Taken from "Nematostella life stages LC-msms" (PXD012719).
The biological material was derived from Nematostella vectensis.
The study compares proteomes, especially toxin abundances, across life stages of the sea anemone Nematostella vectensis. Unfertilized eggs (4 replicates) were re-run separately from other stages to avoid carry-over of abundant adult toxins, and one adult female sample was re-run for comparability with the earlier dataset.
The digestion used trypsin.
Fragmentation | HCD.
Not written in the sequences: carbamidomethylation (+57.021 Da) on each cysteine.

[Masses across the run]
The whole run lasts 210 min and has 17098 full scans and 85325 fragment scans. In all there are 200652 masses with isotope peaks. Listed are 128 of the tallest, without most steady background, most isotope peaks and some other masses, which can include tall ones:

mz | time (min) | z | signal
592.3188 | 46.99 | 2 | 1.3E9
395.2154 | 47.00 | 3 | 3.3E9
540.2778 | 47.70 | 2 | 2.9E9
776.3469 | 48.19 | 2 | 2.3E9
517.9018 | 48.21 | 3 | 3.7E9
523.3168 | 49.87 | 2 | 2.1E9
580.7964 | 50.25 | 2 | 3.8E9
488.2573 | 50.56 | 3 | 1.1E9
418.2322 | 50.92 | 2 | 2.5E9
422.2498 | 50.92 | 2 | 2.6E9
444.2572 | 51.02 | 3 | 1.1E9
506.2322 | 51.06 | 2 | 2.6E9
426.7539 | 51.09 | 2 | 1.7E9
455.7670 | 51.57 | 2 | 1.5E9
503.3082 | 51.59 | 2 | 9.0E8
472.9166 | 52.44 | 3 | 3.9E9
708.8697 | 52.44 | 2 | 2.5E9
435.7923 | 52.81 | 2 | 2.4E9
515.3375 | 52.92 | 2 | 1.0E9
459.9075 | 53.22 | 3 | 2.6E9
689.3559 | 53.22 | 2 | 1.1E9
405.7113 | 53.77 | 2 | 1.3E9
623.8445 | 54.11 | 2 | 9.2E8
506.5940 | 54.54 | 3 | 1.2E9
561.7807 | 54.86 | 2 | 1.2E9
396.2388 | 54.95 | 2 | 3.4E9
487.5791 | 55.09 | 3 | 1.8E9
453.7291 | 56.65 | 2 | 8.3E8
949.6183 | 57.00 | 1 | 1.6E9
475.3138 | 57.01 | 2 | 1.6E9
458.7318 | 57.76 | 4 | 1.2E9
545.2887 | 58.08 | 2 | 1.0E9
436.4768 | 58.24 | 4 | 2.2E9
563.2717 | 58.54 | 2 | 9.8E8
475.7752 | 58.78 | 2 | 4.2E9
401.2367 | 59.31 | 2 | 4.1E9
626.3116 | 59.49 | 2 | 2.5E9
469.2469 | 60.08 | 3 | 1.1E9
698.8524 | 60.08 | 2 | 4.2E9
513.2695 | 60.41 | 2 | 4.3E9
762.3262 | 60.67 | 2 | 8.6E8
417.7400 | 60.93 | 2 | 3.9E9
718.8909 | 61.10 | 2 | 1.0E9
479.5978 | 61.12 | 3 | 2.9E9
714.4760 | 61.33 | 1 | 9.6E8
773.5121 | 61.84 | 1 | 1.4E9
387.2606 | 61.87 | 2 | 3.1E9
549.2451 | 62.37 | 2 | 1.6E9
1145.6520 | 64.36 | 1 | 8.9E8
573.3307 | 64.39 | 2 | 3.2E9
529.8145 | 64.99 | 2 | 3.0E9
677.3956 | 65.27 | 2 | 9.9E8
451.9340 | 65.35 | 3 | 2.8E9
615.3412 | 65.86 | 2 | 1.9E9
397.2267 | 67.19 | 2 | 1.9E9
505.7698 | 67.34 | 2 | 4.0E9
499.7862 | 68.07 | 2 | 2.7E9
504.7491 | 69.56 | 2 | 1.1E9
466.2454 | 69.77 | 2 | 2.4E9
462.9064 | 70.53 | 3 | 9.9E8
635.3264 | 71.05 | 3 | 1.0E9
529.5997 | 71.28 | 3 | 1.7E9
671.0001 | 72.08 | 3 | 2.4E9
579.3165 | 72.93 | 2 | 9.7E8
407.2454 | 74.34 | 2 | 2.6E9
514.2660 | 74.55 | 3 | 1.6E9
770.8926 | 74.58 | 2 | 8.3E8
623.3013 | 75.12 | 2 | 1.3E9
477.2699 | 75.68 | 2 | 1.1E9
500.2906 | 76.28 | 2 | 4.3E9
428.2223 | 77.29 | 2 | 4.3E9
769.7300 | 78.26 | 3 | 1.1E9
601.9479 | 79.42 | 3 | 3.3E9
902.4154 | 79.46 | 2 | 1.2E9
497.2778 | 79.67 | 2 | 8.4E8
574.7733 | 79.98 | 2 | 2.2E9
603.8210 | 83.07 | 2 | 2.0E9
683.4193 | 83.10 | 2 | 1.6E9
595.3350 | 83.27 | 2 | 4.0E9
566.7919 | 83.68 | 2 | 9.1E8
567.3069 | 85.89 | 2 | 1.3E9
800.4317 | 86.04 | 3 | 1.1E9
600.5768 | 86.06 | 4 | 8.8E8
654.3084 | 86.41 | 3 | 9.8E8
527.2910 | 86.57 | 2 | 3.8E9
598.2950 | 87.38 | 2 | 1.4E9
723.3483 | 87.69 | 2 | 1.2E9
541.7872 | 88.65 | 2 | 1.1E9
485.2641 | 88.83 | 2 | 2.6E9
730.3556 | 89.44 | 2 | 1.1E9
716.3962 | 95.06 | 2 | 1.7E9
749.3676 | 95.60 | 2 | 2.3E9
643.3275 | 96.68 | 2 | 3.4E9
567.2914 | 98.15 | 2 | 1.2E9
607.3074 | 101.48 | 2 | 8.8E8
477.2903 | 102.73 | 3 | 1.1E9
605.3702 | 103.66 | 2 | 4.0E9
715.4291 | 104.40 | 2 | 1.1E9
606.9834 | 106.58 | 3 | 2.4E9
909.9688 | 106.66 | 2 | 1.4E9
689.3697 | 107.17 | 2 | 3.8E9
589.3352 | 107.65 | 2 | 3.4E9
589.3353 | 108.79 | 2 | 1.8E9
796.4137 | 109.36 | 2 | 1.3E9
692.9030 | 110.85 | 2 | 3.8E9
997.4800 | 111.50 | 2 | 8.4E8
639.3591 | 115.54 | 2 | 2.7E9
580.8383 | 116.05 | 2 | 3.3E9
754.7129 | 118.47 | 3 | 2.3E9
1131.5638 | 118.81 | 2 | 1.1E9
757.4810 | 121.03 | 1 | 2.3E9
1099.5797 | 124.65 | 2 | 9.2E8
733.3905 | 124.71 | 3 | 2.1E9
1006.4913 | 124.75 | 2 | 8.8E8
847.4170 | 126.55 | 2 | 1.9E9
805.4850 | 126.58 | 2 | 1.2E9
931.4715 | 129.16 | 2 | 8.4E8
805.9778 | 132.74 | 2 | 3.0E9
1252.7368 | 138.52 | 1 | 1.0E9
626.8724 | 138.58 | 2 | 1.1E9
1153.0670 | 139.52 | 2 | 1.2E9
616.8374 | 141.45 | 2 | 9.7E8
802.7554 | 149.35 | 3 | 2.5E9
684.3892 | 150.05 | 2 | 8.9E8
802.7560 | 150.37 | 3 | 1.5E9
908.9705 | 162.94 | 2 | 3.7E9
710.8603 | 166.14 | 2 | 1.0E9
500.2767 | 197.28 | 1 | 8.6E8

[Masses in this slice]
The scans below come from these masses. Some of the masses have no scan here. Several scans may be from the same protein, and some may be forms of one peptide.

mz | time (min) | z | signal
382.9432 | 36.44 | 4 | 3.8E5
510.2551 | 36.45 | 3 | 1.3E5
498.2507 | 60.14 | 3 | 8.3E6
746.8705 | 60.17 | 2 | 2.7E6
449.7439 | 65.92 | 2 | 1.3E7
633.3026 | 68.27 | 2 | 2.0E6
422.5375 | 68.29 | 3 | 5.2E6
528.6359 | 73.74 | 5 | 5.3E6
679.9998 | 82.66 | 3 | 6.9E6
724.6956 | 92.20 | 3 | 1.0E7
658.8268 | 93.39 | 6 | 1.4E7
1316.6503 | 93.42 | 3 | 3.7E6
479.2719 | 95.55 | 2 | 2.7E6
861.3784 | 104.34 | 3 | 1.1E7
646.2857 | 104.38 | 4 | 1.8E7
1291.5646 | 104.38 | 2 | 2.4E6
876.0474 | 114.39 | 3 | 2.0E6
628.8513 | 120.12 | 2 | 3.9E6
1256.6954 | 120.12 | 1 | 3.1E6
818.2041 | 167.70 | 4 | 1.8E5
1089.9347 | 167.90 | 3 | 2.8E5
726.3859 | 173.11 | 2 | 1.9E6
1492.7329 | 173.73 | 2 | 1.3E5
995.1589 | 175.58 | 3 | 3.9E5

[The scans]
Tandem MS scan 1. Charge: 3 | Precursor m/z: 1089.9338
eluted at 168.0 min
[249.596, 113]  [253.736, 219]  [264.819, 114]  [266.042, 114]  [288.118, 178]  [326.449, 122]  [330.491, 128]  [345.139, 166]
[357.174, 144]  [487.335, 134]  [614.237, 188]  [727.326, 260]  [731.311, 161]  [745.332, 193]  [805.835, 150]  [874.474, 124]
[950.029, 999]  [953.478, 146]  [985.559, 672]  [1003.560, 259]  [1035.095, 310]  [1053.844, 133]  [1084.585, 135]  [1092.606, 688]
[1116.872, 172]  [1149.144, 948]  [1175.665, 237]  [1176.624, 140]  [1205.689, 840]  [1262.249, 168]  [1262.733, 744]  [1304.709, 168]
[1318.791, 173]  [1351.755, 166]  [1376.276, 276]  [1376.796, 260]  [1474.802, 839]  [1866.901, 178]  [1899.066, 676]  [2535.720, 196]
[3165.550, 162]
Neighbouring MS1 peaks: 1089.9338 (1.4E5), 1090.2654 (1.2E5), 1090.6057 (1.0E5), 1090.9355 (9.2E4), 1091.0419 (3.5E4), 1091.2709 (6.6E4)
Marked peaks: 487.34 y4, 1003.56 y10, 1175.67 y12, 1304.71 y13, 1474.80 y15, 1899.07 y19, 950.03 y19 2+, 985.56 y20 2+, 1035.10 y21 2+, 1092.61 y22 2+, 1149.14 y23 2+, 1205.69 y24 2+, 1262.25 y25 2+, 1318.79 y26 2+, 1376.28 y27 2+, 288.12 b3, 745.33 b7, 1084.59 b10, 614.24 b6-H2O, 727.33 b7-H2O, 953.48 b9-H2O, 345.14 int. TQD, 357.17 int. QDL
Putative peptide: SEATQDLLLLDVAPLTLGLETAGGVMTAAIKR
Reliability: fairly high, 90%
Alternative assignments: none in contention

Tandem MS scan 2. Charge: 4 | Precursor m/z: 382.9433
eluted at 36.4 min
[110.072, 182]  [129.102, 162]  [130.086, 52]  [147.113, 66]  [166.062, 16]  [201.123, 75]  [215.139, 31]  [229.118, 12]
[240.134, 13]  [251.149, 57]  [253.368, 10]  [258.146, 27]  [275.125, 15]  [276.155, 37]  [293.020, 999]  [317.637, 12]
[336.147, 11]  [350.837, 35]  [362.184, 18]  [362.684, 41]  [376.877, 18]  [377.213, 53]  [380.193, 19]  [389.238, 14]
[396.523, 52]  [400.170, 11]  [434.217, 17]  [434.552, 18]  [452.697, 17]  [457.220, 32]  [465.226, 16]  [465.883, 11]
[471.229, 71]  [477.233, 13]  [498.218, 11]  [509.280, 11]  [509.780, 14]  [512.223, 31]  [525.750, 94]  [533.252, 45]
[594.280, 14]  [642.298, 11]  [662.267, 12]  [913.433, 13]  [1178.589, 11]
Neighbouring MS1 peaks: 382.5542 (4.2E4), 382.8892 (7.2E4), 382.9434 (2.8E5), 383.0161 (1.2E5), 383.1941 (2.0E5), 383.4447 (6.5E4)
Marked peaks: 147.11 y1, 276.16 y2, 389.24 y3, 913.43 y8, 457.22 y8 2+, 525.75 y9 2+, 350.84 y9 3+, 594.28 y10 2+, 396.52 y10 3+, 434.22 y11 3+, 477.23 y12 3+, 229.12 b2, 240.13 b4 2+, 129.10 y1-H2O, 130.09 y1-NH3, 258.15 y2-H2O, 362.68 y6-NH3 2+, 201.12 a2, 362.18 int. ELH-H2O, 380.19 int. ELH, 110.07 immonium H, 434.55 y11 3+ isotope
Putative peptide: VELHHGDQSHIEK
Reliability: high, 99%
Alternative assignments: none in contention

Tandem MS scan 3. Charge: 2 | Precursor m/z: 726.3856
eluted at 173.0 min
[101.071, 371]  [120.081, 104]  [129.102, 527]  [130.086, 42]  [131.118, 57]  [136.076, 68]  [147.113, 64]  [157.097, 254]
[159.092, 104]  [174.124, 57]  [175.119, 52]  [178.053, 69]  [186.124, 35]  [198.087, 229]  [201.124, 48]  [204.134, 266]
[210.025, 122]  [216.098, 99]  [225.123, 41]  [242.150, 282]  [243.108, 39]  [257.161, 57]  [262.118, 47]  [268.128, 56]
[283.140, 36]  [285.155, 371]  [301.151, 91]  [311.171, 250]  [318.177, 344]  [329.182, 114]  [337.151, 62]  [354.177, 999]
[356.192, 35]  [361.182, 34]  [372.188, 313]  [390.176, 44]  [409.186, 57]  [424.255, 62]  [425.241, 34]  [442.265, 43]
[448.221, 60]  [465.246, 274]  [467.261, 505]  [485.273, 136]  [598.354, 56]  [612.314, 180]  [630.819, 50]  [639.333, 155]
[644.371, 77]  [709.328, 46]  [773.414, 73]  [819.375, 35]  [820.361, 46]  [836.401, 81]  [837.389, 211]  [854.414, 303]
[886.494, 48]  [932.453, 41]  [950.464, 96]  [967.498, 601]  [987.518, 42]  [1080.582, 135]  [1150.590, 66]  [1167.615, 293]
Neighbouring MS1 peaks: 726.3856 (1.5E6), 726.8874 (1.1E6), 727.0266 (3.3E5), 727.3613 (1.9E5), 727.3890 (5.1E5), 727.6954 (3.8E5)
Marked peaks: 147.11 y1, 204.13 y2, 318.18 y3, 465.25 y4, 612.31 y5, 854.41 y7, 967.50 y8, 1080.58 y9, 1167.62 y10, 157.10 b1, 285.16 b2, 372.19 b3, 485.27 b4, 598.35 b5, 987.52 b8, 130.09 y1-NH3, 186.12 y2-H2O, 301.15 y3-NH3, 448.22 y4-NH3, 709.33 y6-NH3, 837.39 y7-NH3, 950.46 y8-NH3, 1150.59 y10-NH3, 639.33 y11-H2O 2+, 268.13 b2-NH3, 354.18 b3-H2O, 467.26 b4-H2O, 129.10 a1, 257.16 a2, 198.09 int. QS-H2O, 201.12 int. SL, 216.10 int. QS, 242.15 int. LQ, 243.11 int. QN, 262.12 int. NF, 311.17 int. QSL-H2O, 329.18 int. QSL, 356.19 int. LQN, 390.18 int. QNF, 409.19 int. NFF, 442.27 int. QSLL, 101.07 immonium Q, 120.08 immonium F
Putative peptide: (carb)-IQSLLQNFFNGK
Reliability: fairly high, 90%
Alternative assignments: none in contention

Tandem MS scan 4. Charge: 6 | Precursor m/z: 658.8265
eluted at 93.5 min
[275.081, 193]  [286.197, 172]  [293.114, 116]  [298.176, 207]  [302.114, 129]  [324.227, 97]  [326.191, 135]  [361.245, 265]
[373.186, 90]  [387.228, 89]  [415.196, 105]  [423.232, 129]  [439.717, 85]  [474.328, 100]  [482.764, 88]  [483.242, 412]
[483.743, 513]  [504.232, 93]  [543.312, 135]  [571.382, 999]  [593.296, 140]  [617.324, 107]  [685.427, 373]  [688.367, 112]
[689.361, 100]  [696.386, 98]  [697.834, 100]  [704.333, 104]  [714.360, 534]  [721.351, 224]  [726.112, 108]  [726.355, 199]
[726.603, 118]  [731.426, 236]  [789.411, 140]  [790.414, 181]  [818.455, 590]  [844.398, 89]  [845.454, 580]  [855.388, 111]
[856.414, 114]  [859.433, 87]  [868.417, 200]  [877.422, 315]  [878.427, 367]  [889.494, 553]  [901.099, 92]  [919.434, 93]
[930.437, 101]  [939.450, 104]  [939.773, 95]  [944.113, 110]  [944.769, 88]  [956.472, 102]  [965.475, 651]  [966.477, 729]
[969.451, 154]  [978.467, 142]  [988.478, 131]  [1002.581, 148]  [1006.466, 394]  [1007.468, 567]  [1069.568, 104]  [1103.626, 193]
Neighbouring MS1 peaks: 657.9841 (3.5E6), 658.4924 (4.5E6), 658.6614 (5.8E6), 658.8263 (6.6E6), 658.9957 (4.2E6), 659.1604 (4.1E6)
Marked peaks: 361.25 y3, 474.33 y4, 571.38 y5, 286.20 y5 2+, 685.43 y6, 845.45 y7, 423.23 y7 2+, 966.48 b8, 483.74 b8 2+, 939.45 b24 3+, 324.23 int. PII, 415.20 int. LDW
Putative peptide: ATLDWLEHNQSAEKEEIDAHQKELEGVCNPIITK at M+2
Reliability: very low, 35%
Alternative assignments: ATLDWLEHN(deam)QSAEKEEIDAHQKELEGVCNPIITK at M+1, very low, 15%
The 1 Da shift has two readings: isotope or deamidation.

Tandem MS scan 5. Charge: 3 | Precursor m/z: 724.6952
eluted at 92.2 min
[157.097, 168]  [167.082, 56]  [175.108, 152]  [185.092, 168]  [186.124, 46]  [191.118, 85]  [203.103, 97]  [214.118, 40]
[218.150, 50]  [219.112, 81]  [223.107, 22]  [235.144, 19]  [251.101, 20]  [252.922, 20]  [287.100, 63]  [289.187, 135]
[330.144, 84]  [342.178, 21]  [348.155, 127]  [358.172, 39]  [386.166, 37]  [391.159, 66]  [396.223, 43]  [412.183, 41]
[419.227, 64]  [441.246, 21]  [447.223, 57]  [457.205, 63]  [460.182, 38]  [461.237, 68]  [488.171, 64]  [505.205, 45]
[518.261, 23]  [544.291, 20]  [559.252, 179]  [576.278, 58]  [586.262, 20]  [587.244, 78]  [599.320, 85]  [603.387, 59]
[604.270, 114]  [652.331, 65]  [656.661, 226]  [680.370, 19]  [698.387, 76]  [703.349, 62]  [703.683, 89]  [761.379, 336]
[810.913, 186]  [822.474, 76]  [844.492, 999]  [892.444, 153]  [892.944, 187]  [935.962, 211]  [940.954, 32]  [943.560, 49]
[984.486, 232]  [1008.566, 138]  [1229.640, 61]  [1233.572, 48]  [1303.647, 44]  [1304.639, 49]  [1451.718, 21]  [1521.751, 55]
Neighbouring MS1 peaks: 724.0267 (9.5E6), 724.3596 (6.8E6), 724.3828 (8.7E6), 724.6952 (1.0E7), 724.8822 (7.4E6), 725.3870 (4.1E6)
Marked peaks: 218.15 y2, 289.19 y3, 461.24 y5, 544.29 y10 2+, 1303.65 y12, 652.33 y12 2+, 1521.75 y14, 761.38 y14 2+, 810.91 y15 2+, 892.44 y16 2+, 935.96 y17 2+, 984.49 y18 2+, 656.66 y18 3+, 203.10 b2, 185.09 b2-H2O, 175.11 a2, 330.14 int. PSY-H2O, 348.16 int. PSY, 419.23 int. VAFT, 447.22 int. PSYV, 518.26 int. PSYVA, 892.94 y16 2+ isotope, 1304.64 y12 isotope
Putative peptide: TTPSYVAFTDEERLVGDAAK at M+2
Reliability: high, 99%
Alternative assignments: none in contention

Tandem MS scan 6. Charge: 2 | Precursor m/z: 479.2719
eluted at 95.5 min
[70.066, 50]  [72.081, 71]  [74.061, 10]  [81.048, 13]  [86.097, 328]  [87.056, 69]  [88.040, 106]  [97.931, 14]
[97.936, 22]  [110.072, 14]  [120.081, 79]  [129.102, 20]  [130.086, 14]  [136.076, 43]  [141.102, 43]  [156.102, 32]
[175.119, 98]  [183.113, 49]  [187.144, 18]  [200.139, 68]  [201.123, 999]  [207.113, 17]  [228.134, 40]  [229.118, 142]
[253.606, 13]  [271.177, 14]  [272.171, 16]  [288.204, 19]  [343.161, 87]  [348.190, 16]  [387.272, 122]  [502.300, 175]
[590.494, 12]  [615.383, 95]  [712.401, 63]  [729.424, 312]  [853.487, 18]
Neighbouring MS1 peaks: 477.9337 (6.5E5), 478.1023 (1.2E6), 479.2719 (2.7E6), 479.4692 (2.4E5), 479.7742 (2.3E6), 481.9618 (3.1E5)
Marked peaks: 175.12 y1, 502.30 y4, 615.38 y5, 729.42 y6, 229.12 b2, 343.16 b3, 712.40 y6-NH3, 201.12 a2, 200.14 int. NI-CO, 228.13 int. NI, 72.08 immonium V, 86.10 immonium L/I, 87.06 immonium N
Putative peptide: VENIVVER
Reliability: fairly high, 95%
Alternative assignments: none in contention

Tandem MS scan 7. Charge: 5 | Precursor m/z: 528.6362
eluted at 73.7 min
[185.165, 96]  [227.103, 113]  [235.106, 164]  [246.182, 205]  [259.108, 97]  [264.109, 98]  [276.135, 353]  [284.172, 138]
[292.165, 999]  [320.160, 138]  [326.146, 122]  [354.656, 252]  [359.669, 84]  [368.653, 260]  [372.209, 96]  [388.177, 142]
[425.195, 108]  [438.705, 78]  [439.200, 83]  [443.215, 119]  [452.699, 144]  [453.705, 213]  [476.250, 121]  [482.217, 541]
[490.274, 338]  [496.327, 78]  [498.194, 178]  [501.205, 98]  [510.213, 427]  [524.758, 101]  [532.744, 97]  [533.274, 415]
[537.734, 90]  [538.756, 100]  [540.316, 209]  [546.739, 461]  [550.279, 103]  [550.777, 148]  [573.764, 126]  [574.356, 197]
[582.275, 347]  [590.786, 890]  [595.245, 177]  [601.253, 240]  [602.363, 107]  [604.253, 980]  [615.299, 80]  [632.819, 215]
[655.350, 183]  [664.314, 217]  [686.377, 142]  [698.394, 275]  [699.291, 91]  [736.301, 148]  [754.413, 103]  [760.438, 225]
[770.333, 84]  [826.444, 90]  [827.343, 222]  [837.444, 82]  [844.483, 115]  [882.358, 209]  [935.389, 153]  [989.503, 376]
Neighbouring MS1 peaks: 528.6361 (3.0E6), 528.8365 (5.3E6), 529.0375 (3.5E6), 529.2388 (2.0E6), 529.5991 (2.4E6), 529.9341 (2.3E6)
Marked peaks: -
Putative peptide: unassigned

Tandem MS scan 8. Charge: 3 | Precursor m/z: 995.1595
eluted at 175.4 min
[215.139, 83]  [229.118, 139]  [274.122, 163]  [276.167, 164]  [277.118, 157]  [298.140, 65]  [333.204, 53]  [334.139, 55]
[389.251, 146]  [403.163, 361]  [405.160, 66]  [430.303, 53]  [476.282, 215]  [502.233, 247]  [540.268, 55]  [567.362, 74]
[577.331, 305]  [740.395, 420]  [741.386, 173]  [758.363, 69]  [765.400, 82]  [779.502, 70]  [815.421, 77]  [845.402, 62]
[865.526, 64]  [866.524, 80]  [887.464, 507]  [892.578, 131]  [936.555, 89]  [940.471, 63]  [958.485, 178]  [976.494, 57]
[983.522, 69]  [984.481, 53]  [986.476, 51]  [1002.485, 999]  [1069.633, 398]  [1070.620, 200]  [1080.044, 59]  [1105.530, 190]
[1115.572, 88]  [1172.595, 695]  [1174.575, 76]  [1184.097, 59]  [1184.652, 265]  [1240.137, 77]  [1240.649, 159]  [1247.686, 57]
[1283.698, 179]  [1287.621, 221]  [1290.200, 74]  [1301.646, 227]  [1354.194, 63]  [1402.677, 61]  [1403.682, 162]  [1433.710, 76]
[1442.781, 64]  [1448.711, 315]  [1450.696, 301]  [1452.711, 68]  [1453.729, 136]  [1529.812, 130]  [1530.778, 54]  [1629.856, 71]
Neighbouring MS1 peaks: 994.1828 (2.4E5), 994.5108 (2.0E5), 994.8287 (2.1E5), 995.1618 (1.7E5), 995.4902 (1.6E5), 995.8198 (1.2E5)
Marked peaks: 276.17 y2, 389.25 y3, 476.28 y4, 577.33 y5, 740.40 y6, 887.46 y7, 1002.49 y8, 1115.57 y9, 1172.60 y10, 1287.62 y11, 1450.70 y12, 215.14 b2, 976.49 b10, 1105.53 b11, 984.48 y8-H2O, 758.36 b8-H2O, 845.40 b9-H2O, 958.49 b10-H2O, 1402.68 b14-H2O, 229.12 int. ID
Putative peptide: TLSSSTQASIEIDSLYDGIDFYTSITR
Reliability: fairly high, 90%
Alternative assignments: none in contention

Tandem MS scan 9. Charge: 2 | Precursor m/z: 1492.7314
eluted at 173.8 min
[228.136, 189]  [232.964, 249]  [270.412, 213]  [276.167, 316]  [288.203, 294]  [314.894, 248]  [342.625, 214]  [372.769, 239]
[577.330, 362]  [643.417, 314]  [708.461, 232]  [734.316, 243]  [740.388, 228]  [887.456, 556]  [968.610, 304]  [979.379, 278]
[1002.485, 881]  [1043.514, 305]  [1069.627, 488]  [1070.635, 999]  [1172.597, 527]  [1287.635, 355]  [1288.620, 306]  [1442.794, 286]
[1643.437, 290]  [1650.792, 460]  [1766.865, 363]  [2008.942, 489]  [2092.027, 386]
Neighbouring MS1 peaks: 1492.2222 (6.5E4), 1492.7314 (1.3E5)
Marked peaks: 276.17 y2, 577.33 y5, 740.39 y6, 887.46 y7, 1002.49 y8, 1172.60 y10, 1287.64 y11, 1650.79 y14
Putative peptide: TLSSSTQASIEIDSLYDGIDFYTSITR at M+1
Reliability: fairly high, 90%
Alternative assignments: none in contention

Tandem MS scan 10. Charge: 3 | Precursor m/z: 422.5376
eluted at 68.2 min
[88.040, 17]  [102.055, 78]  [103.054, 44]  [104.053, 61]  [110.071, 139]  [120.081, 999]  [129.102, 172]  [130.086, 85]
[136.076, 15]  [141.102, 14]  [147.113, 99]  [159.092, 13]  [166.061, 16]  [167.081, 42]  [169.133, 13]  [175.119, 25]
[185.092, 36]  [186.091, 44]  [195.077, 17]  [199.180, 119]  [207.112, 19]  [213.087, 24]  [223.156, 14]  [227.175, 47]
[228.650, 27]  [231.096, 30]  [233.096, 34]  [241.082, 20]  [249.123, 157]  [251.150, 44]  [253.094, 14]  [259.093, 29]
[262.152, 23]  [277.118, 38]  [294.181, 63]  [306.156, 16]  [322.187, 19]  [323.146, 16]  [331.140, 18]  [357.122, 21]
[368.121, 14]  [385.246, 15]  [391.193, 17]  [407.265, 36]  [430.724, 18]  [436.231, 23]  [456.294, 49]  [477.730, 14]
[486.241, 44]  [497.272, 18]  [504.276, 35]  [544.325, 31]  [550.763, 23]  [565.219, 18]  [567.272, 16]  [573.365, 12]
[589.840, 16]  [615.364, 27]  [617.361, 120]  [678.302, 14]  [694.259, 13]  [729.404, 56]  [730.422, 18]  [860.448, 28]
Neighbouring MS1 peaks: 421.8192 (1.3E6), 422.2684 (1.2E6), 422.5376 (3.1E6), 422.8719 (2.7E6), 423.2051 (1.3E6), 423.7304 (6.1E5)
Marked peaks: 147.11 y1, 294.18 y2, 407.27 y3, 544.33 y4, 615.36 y5, 729.40 y6, 860.45 y7, 430.72 y7 2+, 277.12 b2, 129.10 y1-H2O, 130.09 y1-NH3, 486.24 y8-H2O 2+, 550.76 y9-H2O 2+, 249.12 a2, 223.16 int. HL-CO, 231.10 int. EE-CO, 241.08 int. EE-H2O, 251.15 int. HL, 259.09 int. EE, 322.19 int. AHL, 323.15 int. NAH, 436.23 int. NAHL, 102.06 immonium E, 104.05 immonium M, 110.07 immonium H, 120.08 immonium F
Putative peptide: FEEMNAHLFK
Reliability: high, 99%
Alternative assignments: none in contention

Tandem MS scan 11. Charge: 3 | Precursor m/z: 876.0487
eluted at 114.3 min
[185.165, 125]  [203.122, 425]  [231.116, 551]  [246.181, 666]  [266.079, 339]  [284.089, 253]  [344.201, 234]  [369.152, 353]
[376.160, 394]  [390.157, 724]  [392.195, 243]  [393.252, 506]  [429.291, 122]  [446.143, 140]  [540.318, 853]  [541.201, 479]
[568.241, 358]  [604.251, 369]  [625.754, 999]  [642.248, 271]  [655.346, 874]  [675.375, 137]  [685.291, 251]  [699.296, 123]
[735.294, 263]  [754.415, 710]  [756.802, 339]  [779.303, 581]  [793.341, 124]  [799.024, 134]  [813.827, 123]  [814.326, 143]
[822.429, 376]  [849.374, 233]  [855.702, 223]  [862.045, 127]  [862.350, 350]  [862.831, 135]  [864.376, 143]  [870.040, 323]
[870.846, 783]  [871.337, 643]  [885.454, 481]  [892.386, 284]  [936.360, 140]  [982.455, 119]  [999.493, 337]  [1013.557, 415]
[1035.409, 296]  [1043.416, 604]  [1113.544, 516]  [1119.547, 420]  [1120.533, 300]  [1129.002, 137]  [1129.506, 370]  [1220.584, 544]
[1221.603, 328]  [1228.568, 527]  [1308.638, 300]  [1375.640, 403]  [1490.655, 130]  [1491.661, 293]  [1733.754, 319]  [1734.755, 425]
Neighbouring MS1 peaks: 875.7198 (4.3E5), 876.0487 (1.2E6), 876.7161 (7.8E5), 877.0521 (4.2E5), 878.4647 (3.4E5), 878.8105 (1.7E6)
Marked peaks: 246.18 y2, 393.25 y3, 540.32 y4, 655.35 y5, 754.42 y6, 885.45 y7, 999.49 y8, 1113.54 y9, 1228.57 y10, 1375.64 y11, 1490.66 y12, 849.37 b8, 814.33 b15 2+, 871.34 b16 2+, 862.83 b16-NH3 2+, 1035.41 b19-NH3 2+, 870.04 precursor-H2O 3+
Putative peptide: STHGDTHLGGE(co2)DFDNNMVDFFVK
Reliability: low, 55%
Alternative assignments: none in contention

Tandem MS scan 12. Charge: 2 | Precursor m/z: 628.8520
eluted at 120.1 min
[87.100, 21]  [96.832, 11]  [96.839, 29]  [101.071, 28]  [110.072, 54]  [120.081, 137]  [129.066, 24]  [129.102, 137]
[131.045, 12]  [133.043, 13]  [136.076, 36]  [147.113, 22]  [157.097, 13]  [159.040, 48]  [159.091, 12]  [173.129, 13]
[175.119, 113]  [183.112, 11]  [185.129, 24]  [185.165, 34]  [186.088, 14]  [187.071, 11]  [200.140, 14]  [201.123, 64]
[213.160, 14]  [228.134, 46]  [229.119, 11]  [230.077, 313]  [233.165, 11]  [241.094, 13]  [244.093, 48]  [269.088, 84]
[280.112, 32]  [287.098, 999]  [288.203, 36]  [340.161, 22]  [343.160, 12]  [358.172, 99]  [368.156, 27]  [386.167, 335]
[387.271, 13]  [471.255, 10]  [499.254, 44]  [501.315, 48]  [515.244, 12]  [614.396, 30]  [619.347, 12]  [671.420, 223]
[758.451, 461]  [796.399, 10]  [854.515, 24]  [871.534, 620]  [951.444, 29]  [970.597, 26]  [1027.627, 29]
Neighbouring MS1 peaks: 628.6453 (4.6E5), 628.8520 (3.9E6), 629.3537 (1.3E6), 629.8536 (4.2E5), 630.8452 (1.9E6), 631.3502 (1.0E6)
Marked peaks: 175.12 y1, 288.20 y2, 387.27 y3, 501.32 y4, 614.40 y5, 671.42 y6, 758.45 y7, 871.53 y8, 970.60 y9, 1027.63 y10, 159.04 b1, 230.08 b2, 287.10 b3, 386.17 b4, 499.25 b5, 854.52 y8-NH3, 269.09 b3-H2O, 368.16 b4-H2O, 131.05 a1, 358.17 a4, 471.26 a5, 101.07 int. AG-CO, 129.07 int. AG, 129.10 int. GV-CO, 157.10 int. GV, 173.13 int. IS-CO, 183.11 int. IS-H2O, 185.17 int. VI-CO, 200.14 int. LN-CO, 201.12 int. IS, 213.16 int. VI, 228.13 int. LN
Putative peptide: (carb)-DAGVISGLNVLR
Reliability: fairly high, 85%
Alternative assignments: none in contention

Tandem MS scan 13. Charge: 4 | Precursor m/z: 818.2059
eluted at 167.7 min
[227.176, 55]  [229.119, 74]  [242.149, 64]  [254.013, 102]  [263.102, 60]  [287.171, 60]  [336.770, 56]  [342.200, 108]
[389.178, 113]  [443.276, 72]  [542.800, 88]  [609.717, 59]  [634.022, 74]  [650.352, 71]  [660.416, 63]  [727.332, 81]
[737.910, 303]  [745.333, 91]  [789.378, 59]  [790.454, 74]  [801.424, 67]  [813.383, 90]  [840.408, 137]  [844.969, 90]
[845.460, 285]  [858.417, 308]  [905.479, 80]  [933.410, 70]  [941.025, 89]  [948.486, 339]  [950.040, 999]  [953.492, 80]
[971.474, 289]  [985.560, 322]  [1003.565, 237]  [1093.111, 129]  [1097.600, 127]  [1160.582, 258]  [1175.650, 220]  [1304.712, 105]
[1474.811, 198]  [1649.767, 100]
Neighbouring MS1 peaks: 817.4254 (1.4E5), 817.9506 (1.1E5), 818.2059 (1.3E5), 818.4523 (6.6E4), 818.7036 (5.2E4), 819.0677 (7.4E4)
Marked peaks: 790.45 y7, 1003.57 y10, 1175.65 y12, 1304.71 y13, 1474.81 y15, 737.91 y15 2+, 844.97 y17 2+, 950.04 y19 2+, 985.56 y20 2+, 745.33 b7, 858.42 b8, 941.03 y19-H2O 2+, 727.33 b7-H2O, 840.41 b8-H2O, 953.49 b9-H2O, 227.18 int. LL, 229.12 int. DL, 342.20 int. DLL
Putative peptide: SEATQDLLLLDVAPLTLGLETAGGVMTAAIKR at M+2
Reliability: fairly high, 90%
Alternative assignments: none in contention

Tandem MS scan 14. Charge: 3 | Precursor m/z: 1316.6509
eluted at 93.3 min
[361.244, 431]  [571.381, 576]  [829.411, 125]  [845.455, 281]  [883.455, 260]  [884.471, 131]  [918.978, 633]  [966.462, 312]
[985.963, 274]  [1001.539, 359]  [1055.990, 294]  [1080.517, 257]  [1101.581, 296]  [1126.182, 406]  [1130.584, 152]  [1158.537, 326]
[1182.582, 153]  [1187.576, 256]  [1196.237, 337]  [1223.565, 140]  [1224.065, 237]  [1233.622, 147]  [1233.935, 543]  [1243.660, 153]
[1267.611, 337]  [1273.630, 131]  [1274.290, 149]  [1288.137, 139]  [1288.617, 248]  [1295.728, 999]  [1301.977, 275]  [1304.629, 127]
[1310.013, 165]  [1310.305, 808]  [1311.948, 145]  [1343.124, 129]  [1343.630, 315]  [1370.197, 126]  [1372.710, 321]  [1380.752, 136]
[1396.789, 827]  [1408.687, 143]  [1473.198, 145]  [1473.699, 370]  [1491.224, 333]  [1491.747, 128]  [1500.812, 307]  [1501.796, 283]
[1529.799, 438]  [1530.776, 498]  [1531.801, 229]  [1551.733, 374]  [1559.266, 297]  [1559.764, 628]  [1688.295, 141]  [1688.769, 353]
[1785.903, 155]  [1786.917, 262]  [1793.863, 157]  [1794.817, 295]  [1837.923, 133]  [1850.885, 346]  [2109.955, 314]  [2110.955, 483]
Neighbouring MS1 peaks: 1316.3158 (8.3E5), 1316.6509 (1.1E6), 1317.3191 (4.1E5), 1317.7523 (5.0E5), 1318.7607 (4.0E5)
Marked peaks: 361.24 y3, 571.38 y5, 845.46 y7, 1001.54 y9, 1130.58 y10, 1243.66 y11, 1372.71 y12, 1500.81 y13, 883.46 y15 2+, 918.98 y16 2+, 1559.27 y27 2+, 829.41 b7, 966.46 b8, 1080.52 b9, 2109.96 b18, 1223.57 b21 2+, 1408.69 b24 2+, 1473.20 b25 2+, 1688.30 b29 2+, 1343.12 b23-H2O 2+, 1343.63 b23-NH3 2+, 1310.31 precursor-NH3 3+, 1224.07 b21 2+ isotope, 1473.70 b25 2+ isotope, 1559.76 y27 2+ isotope, 2110.96 b18 isotope
Putative peptide: ATLDWLEHNQSAEKEEIDAHQKELEGVCNPIITK at M+2
Reliability: medium, 70%
Alternative assignments: ATLDWLEHNQ(deam)SAEKEEIDAHQKELEGVCNPIITK at M+1, very low, 10%; ATLDWLEHN(deam)QSAEKEEIDAHQKELEGVCNPIITK at M+1, very low, 5%
The 1 Da shift has two readings: isotope or deamidation.

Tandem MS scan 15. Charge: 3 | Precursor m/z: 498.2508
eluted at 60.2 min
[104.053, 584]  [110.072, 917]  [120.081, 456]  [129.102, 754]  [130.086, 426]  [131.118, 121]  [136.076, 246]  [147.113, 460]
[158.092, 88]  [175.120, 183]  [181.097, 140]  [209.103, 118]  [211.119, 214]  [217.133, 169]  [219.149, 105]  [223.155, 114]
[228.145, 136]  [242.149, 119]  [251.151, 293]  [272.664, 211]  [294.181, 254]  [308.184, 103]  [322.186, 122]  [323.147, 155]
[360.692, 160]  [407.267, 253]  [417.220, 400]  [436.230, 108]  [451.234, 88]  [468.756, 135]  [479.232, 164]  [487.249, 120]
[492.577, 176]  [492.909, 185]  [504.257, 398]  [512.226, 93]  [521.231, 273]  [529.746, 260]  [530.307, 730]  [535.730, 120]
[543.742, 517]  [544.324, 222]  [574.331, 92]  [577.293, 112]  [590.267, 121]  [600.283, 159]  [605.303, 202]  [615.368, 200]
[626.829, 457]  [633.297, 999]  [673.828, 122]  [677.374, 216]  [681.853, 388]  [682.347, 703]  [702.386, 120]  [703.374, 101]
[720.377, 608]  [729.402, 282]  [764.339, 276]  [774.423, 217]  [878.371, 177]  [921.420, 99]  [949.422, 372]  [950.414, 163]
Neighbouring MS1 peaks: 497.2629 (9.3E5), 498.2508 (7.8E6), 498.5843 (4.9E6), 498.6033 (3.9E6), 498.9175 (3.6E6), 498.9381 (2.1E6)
Against scan 10, the neutral mass is about 227.14 Da heavier. Shared peaks include scan 10's y1, y2, y3, y4 and y6. Shifted by that mass: scan 10's b2 to 504.26 (b4 here).
Marked peaks: 147.11 y1, 294.18 y2, 407.27 y3, 544.32 y4, 272.66 y4 2+, 308.18 y5 2+, 729.40 y6, 228.15 b2, 504.26 b4, 633.30 b5, 764.34 b6, 949.42 b8, 543.74 b9 2+, 600.28 b10 2+, 129.10 y1-H2O, 130.09 y1-NH3, 211.12 b2-NH3, 605.30 a5, 921.42 a8, 492.58 precursor-NH3 3+, 209.10 int. AH, 223.16 int. HL-CO, 251.15 int. HL, 322.19 int. AHL, 323.15 int. NAH, 436.23 int. NAHL, 104.05 immonium M, 110.07 immonium H, 120.08 immonium F, 492.91 precursor-NH3 3+ isotope
Putative peptide: ARFEEMNAHLFK
Reliability: high, 99%
Alternative assignments: none in contention

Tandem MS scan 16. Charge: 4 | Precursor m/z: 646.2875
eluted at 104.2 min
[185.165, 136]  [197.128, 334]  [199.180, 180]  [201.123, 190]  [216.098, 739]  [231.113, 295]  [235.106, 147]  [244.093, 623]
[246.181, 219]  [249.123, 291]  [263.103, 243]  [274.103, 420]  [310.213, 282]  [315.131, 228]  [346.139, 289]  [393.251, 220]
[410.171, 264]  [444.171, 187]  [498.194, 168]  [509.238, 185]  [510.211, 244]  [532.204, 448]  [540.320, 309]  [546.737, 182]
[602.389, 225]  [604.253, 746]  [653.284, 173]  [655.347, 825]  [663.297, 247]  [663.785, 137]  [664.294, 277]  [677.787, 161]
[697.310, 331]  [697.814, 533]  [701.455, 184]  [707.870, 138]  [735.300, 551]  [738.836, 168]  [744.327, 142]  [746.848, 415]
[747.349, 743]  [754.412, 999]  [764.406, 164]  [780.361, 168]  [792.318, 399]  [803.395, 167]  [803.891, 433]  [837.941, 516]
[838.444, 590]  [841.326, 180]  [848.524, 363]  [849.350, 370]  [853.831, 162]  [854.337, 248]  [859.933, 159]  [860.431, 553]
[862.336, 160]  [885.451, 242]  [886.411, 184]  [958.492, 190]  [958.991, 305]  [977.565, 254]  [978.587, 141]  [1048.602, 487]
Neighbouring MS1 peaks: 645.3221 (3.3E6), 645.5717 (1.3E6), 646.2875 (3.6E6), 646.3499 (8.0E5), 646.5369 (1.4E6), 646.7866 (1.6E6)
Marked peaks: 246.18 y2, 393.25 y3, 197.13 y3 2+, 540.32 y4, 655.35 y5, 754.41 y6, 885.45 y7, 498.19 b5, 546.74 b11 2+, 604.25 b12 2+, 677.79 b13 2+, 735.30 b14 2+, 792.32 b15 2+, 849.35 b16 2+, 244.09 int. GGE, 274.10 int. GDT, 410.17 int. DFF, 509.24 int. VDFF
Putative peptide: STHGDTHLGGEDFDNNMVDFFVK
Reliability: high, 99%
Alternative assignments: none in contention

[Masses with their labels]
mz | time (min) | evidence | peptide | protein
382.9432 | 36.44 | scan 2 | VELHHGDQSHIEK | Uncharacterized protein (A7RJS9)
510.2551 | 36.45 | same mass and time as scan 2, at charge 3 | VELHHGDQSHIEK | Uncharacterized protein (A7RJS9)
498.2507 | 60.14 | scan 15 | ARFEEMNAHLFK | Heat shock protein 70 (A7T144)
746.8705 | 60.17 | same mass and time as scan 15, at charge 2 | ARFEEMNAHLFK | Heat shock protein 70 (A7T144)
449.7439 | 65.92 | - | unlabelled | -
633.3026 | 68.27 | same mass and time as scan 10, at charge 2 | FEEMNAHLFK | Heat shock protein 70 (A7T144)
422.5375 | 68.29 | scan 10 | FEEMNAHLFK | Heat shock protein 70 (A7T144)
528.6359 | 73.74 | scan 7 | unlabelled | -
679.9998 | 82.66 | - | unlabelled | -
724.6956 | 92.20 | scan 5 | TTPSYVAFTDEERLVGDAAK at M+2 | Heat shock protein 70 (A7T144)
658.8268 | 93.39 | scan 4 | ATLDWLEHNQSAEKEEIDAHQKELEGVCNPIITK at M+2 (only a guess) | Heat shock protein 70 (A7T144), if the peptide is right
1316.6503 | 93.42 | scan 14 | ATLDWLEHNQSAEKEEIDAHQKELEGVCNPIITK at M+2 (uncertain) | Heat shock protein 70 (A7T144)
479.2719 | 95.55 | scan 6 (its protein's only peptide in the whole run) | VENIVVER | Rho GTPase-activating protein 26 (A7RS04) (rests on one peptide)
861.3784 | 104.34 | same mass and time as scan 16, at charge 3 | STHGDTHLGGEDFDNNMVDFFVK | Heat shock protein 70 (A7T144)
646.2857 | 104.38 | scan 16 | STHGDTHLGGEDFDNNMVDFFVK | Heat shock protein 70 (A7T144)
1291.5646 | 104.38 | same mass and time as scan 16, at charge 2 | STHGDTHLGGEDFDNNMVDFFVK | Heat shock protein 70 (A7T144)
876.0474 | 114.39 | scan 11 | STHGDTHLGGE(co2)DFDNNMVDFFVK (uncertain) | Heat shock protein 70 (A7T144), if the peptide is right
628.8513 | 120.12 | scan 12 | (carb)-DAGVISGLNVLR | Heat shock protein 70 (A7T144)
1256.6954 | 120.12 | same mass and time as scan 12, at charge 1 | (carb)-DAGVISGLNVLR | Heat shock protein 70 (A7T144)
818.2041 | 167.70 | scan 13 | SEATQDLLLLDVAPLTLGLETAGGVMTAAIKR at M+2 | Heat shock protein 70 (A7T144)
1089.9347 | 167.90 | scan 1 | SEATQDLLLLDVAPLTLGLETAGGVMTAAIKR | Heat shock protein 70 (A7T144)
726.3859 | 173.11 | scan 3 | (carb)-IQSLLQNFFNGK | Heat shock protein 70 (A7T144)
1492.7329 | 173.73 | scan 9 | TLSSSTQASIEIDSLYDGIDFYTSITR at M+1 | Heat shock protein 70 (A7T144)
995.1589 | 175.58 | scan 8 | TLSSSTQASIEIDSLYDGIDFYTSITR | Heat shock protein 70 (A7T144)

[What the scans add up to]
- Scans 1, 3, 5, 8, 9, 10, 12, 13, 14, 15 and 16: 9 peptides of Heat shock protein 70 (NEMVEDRAFT_v1g195315, A7T144). These scans cover residues 37-56, 160-171, 221-243, 273-311, 347-358, 386-417 and 577-610 of its 653 residues. Scans 4 and 11 may belong here too.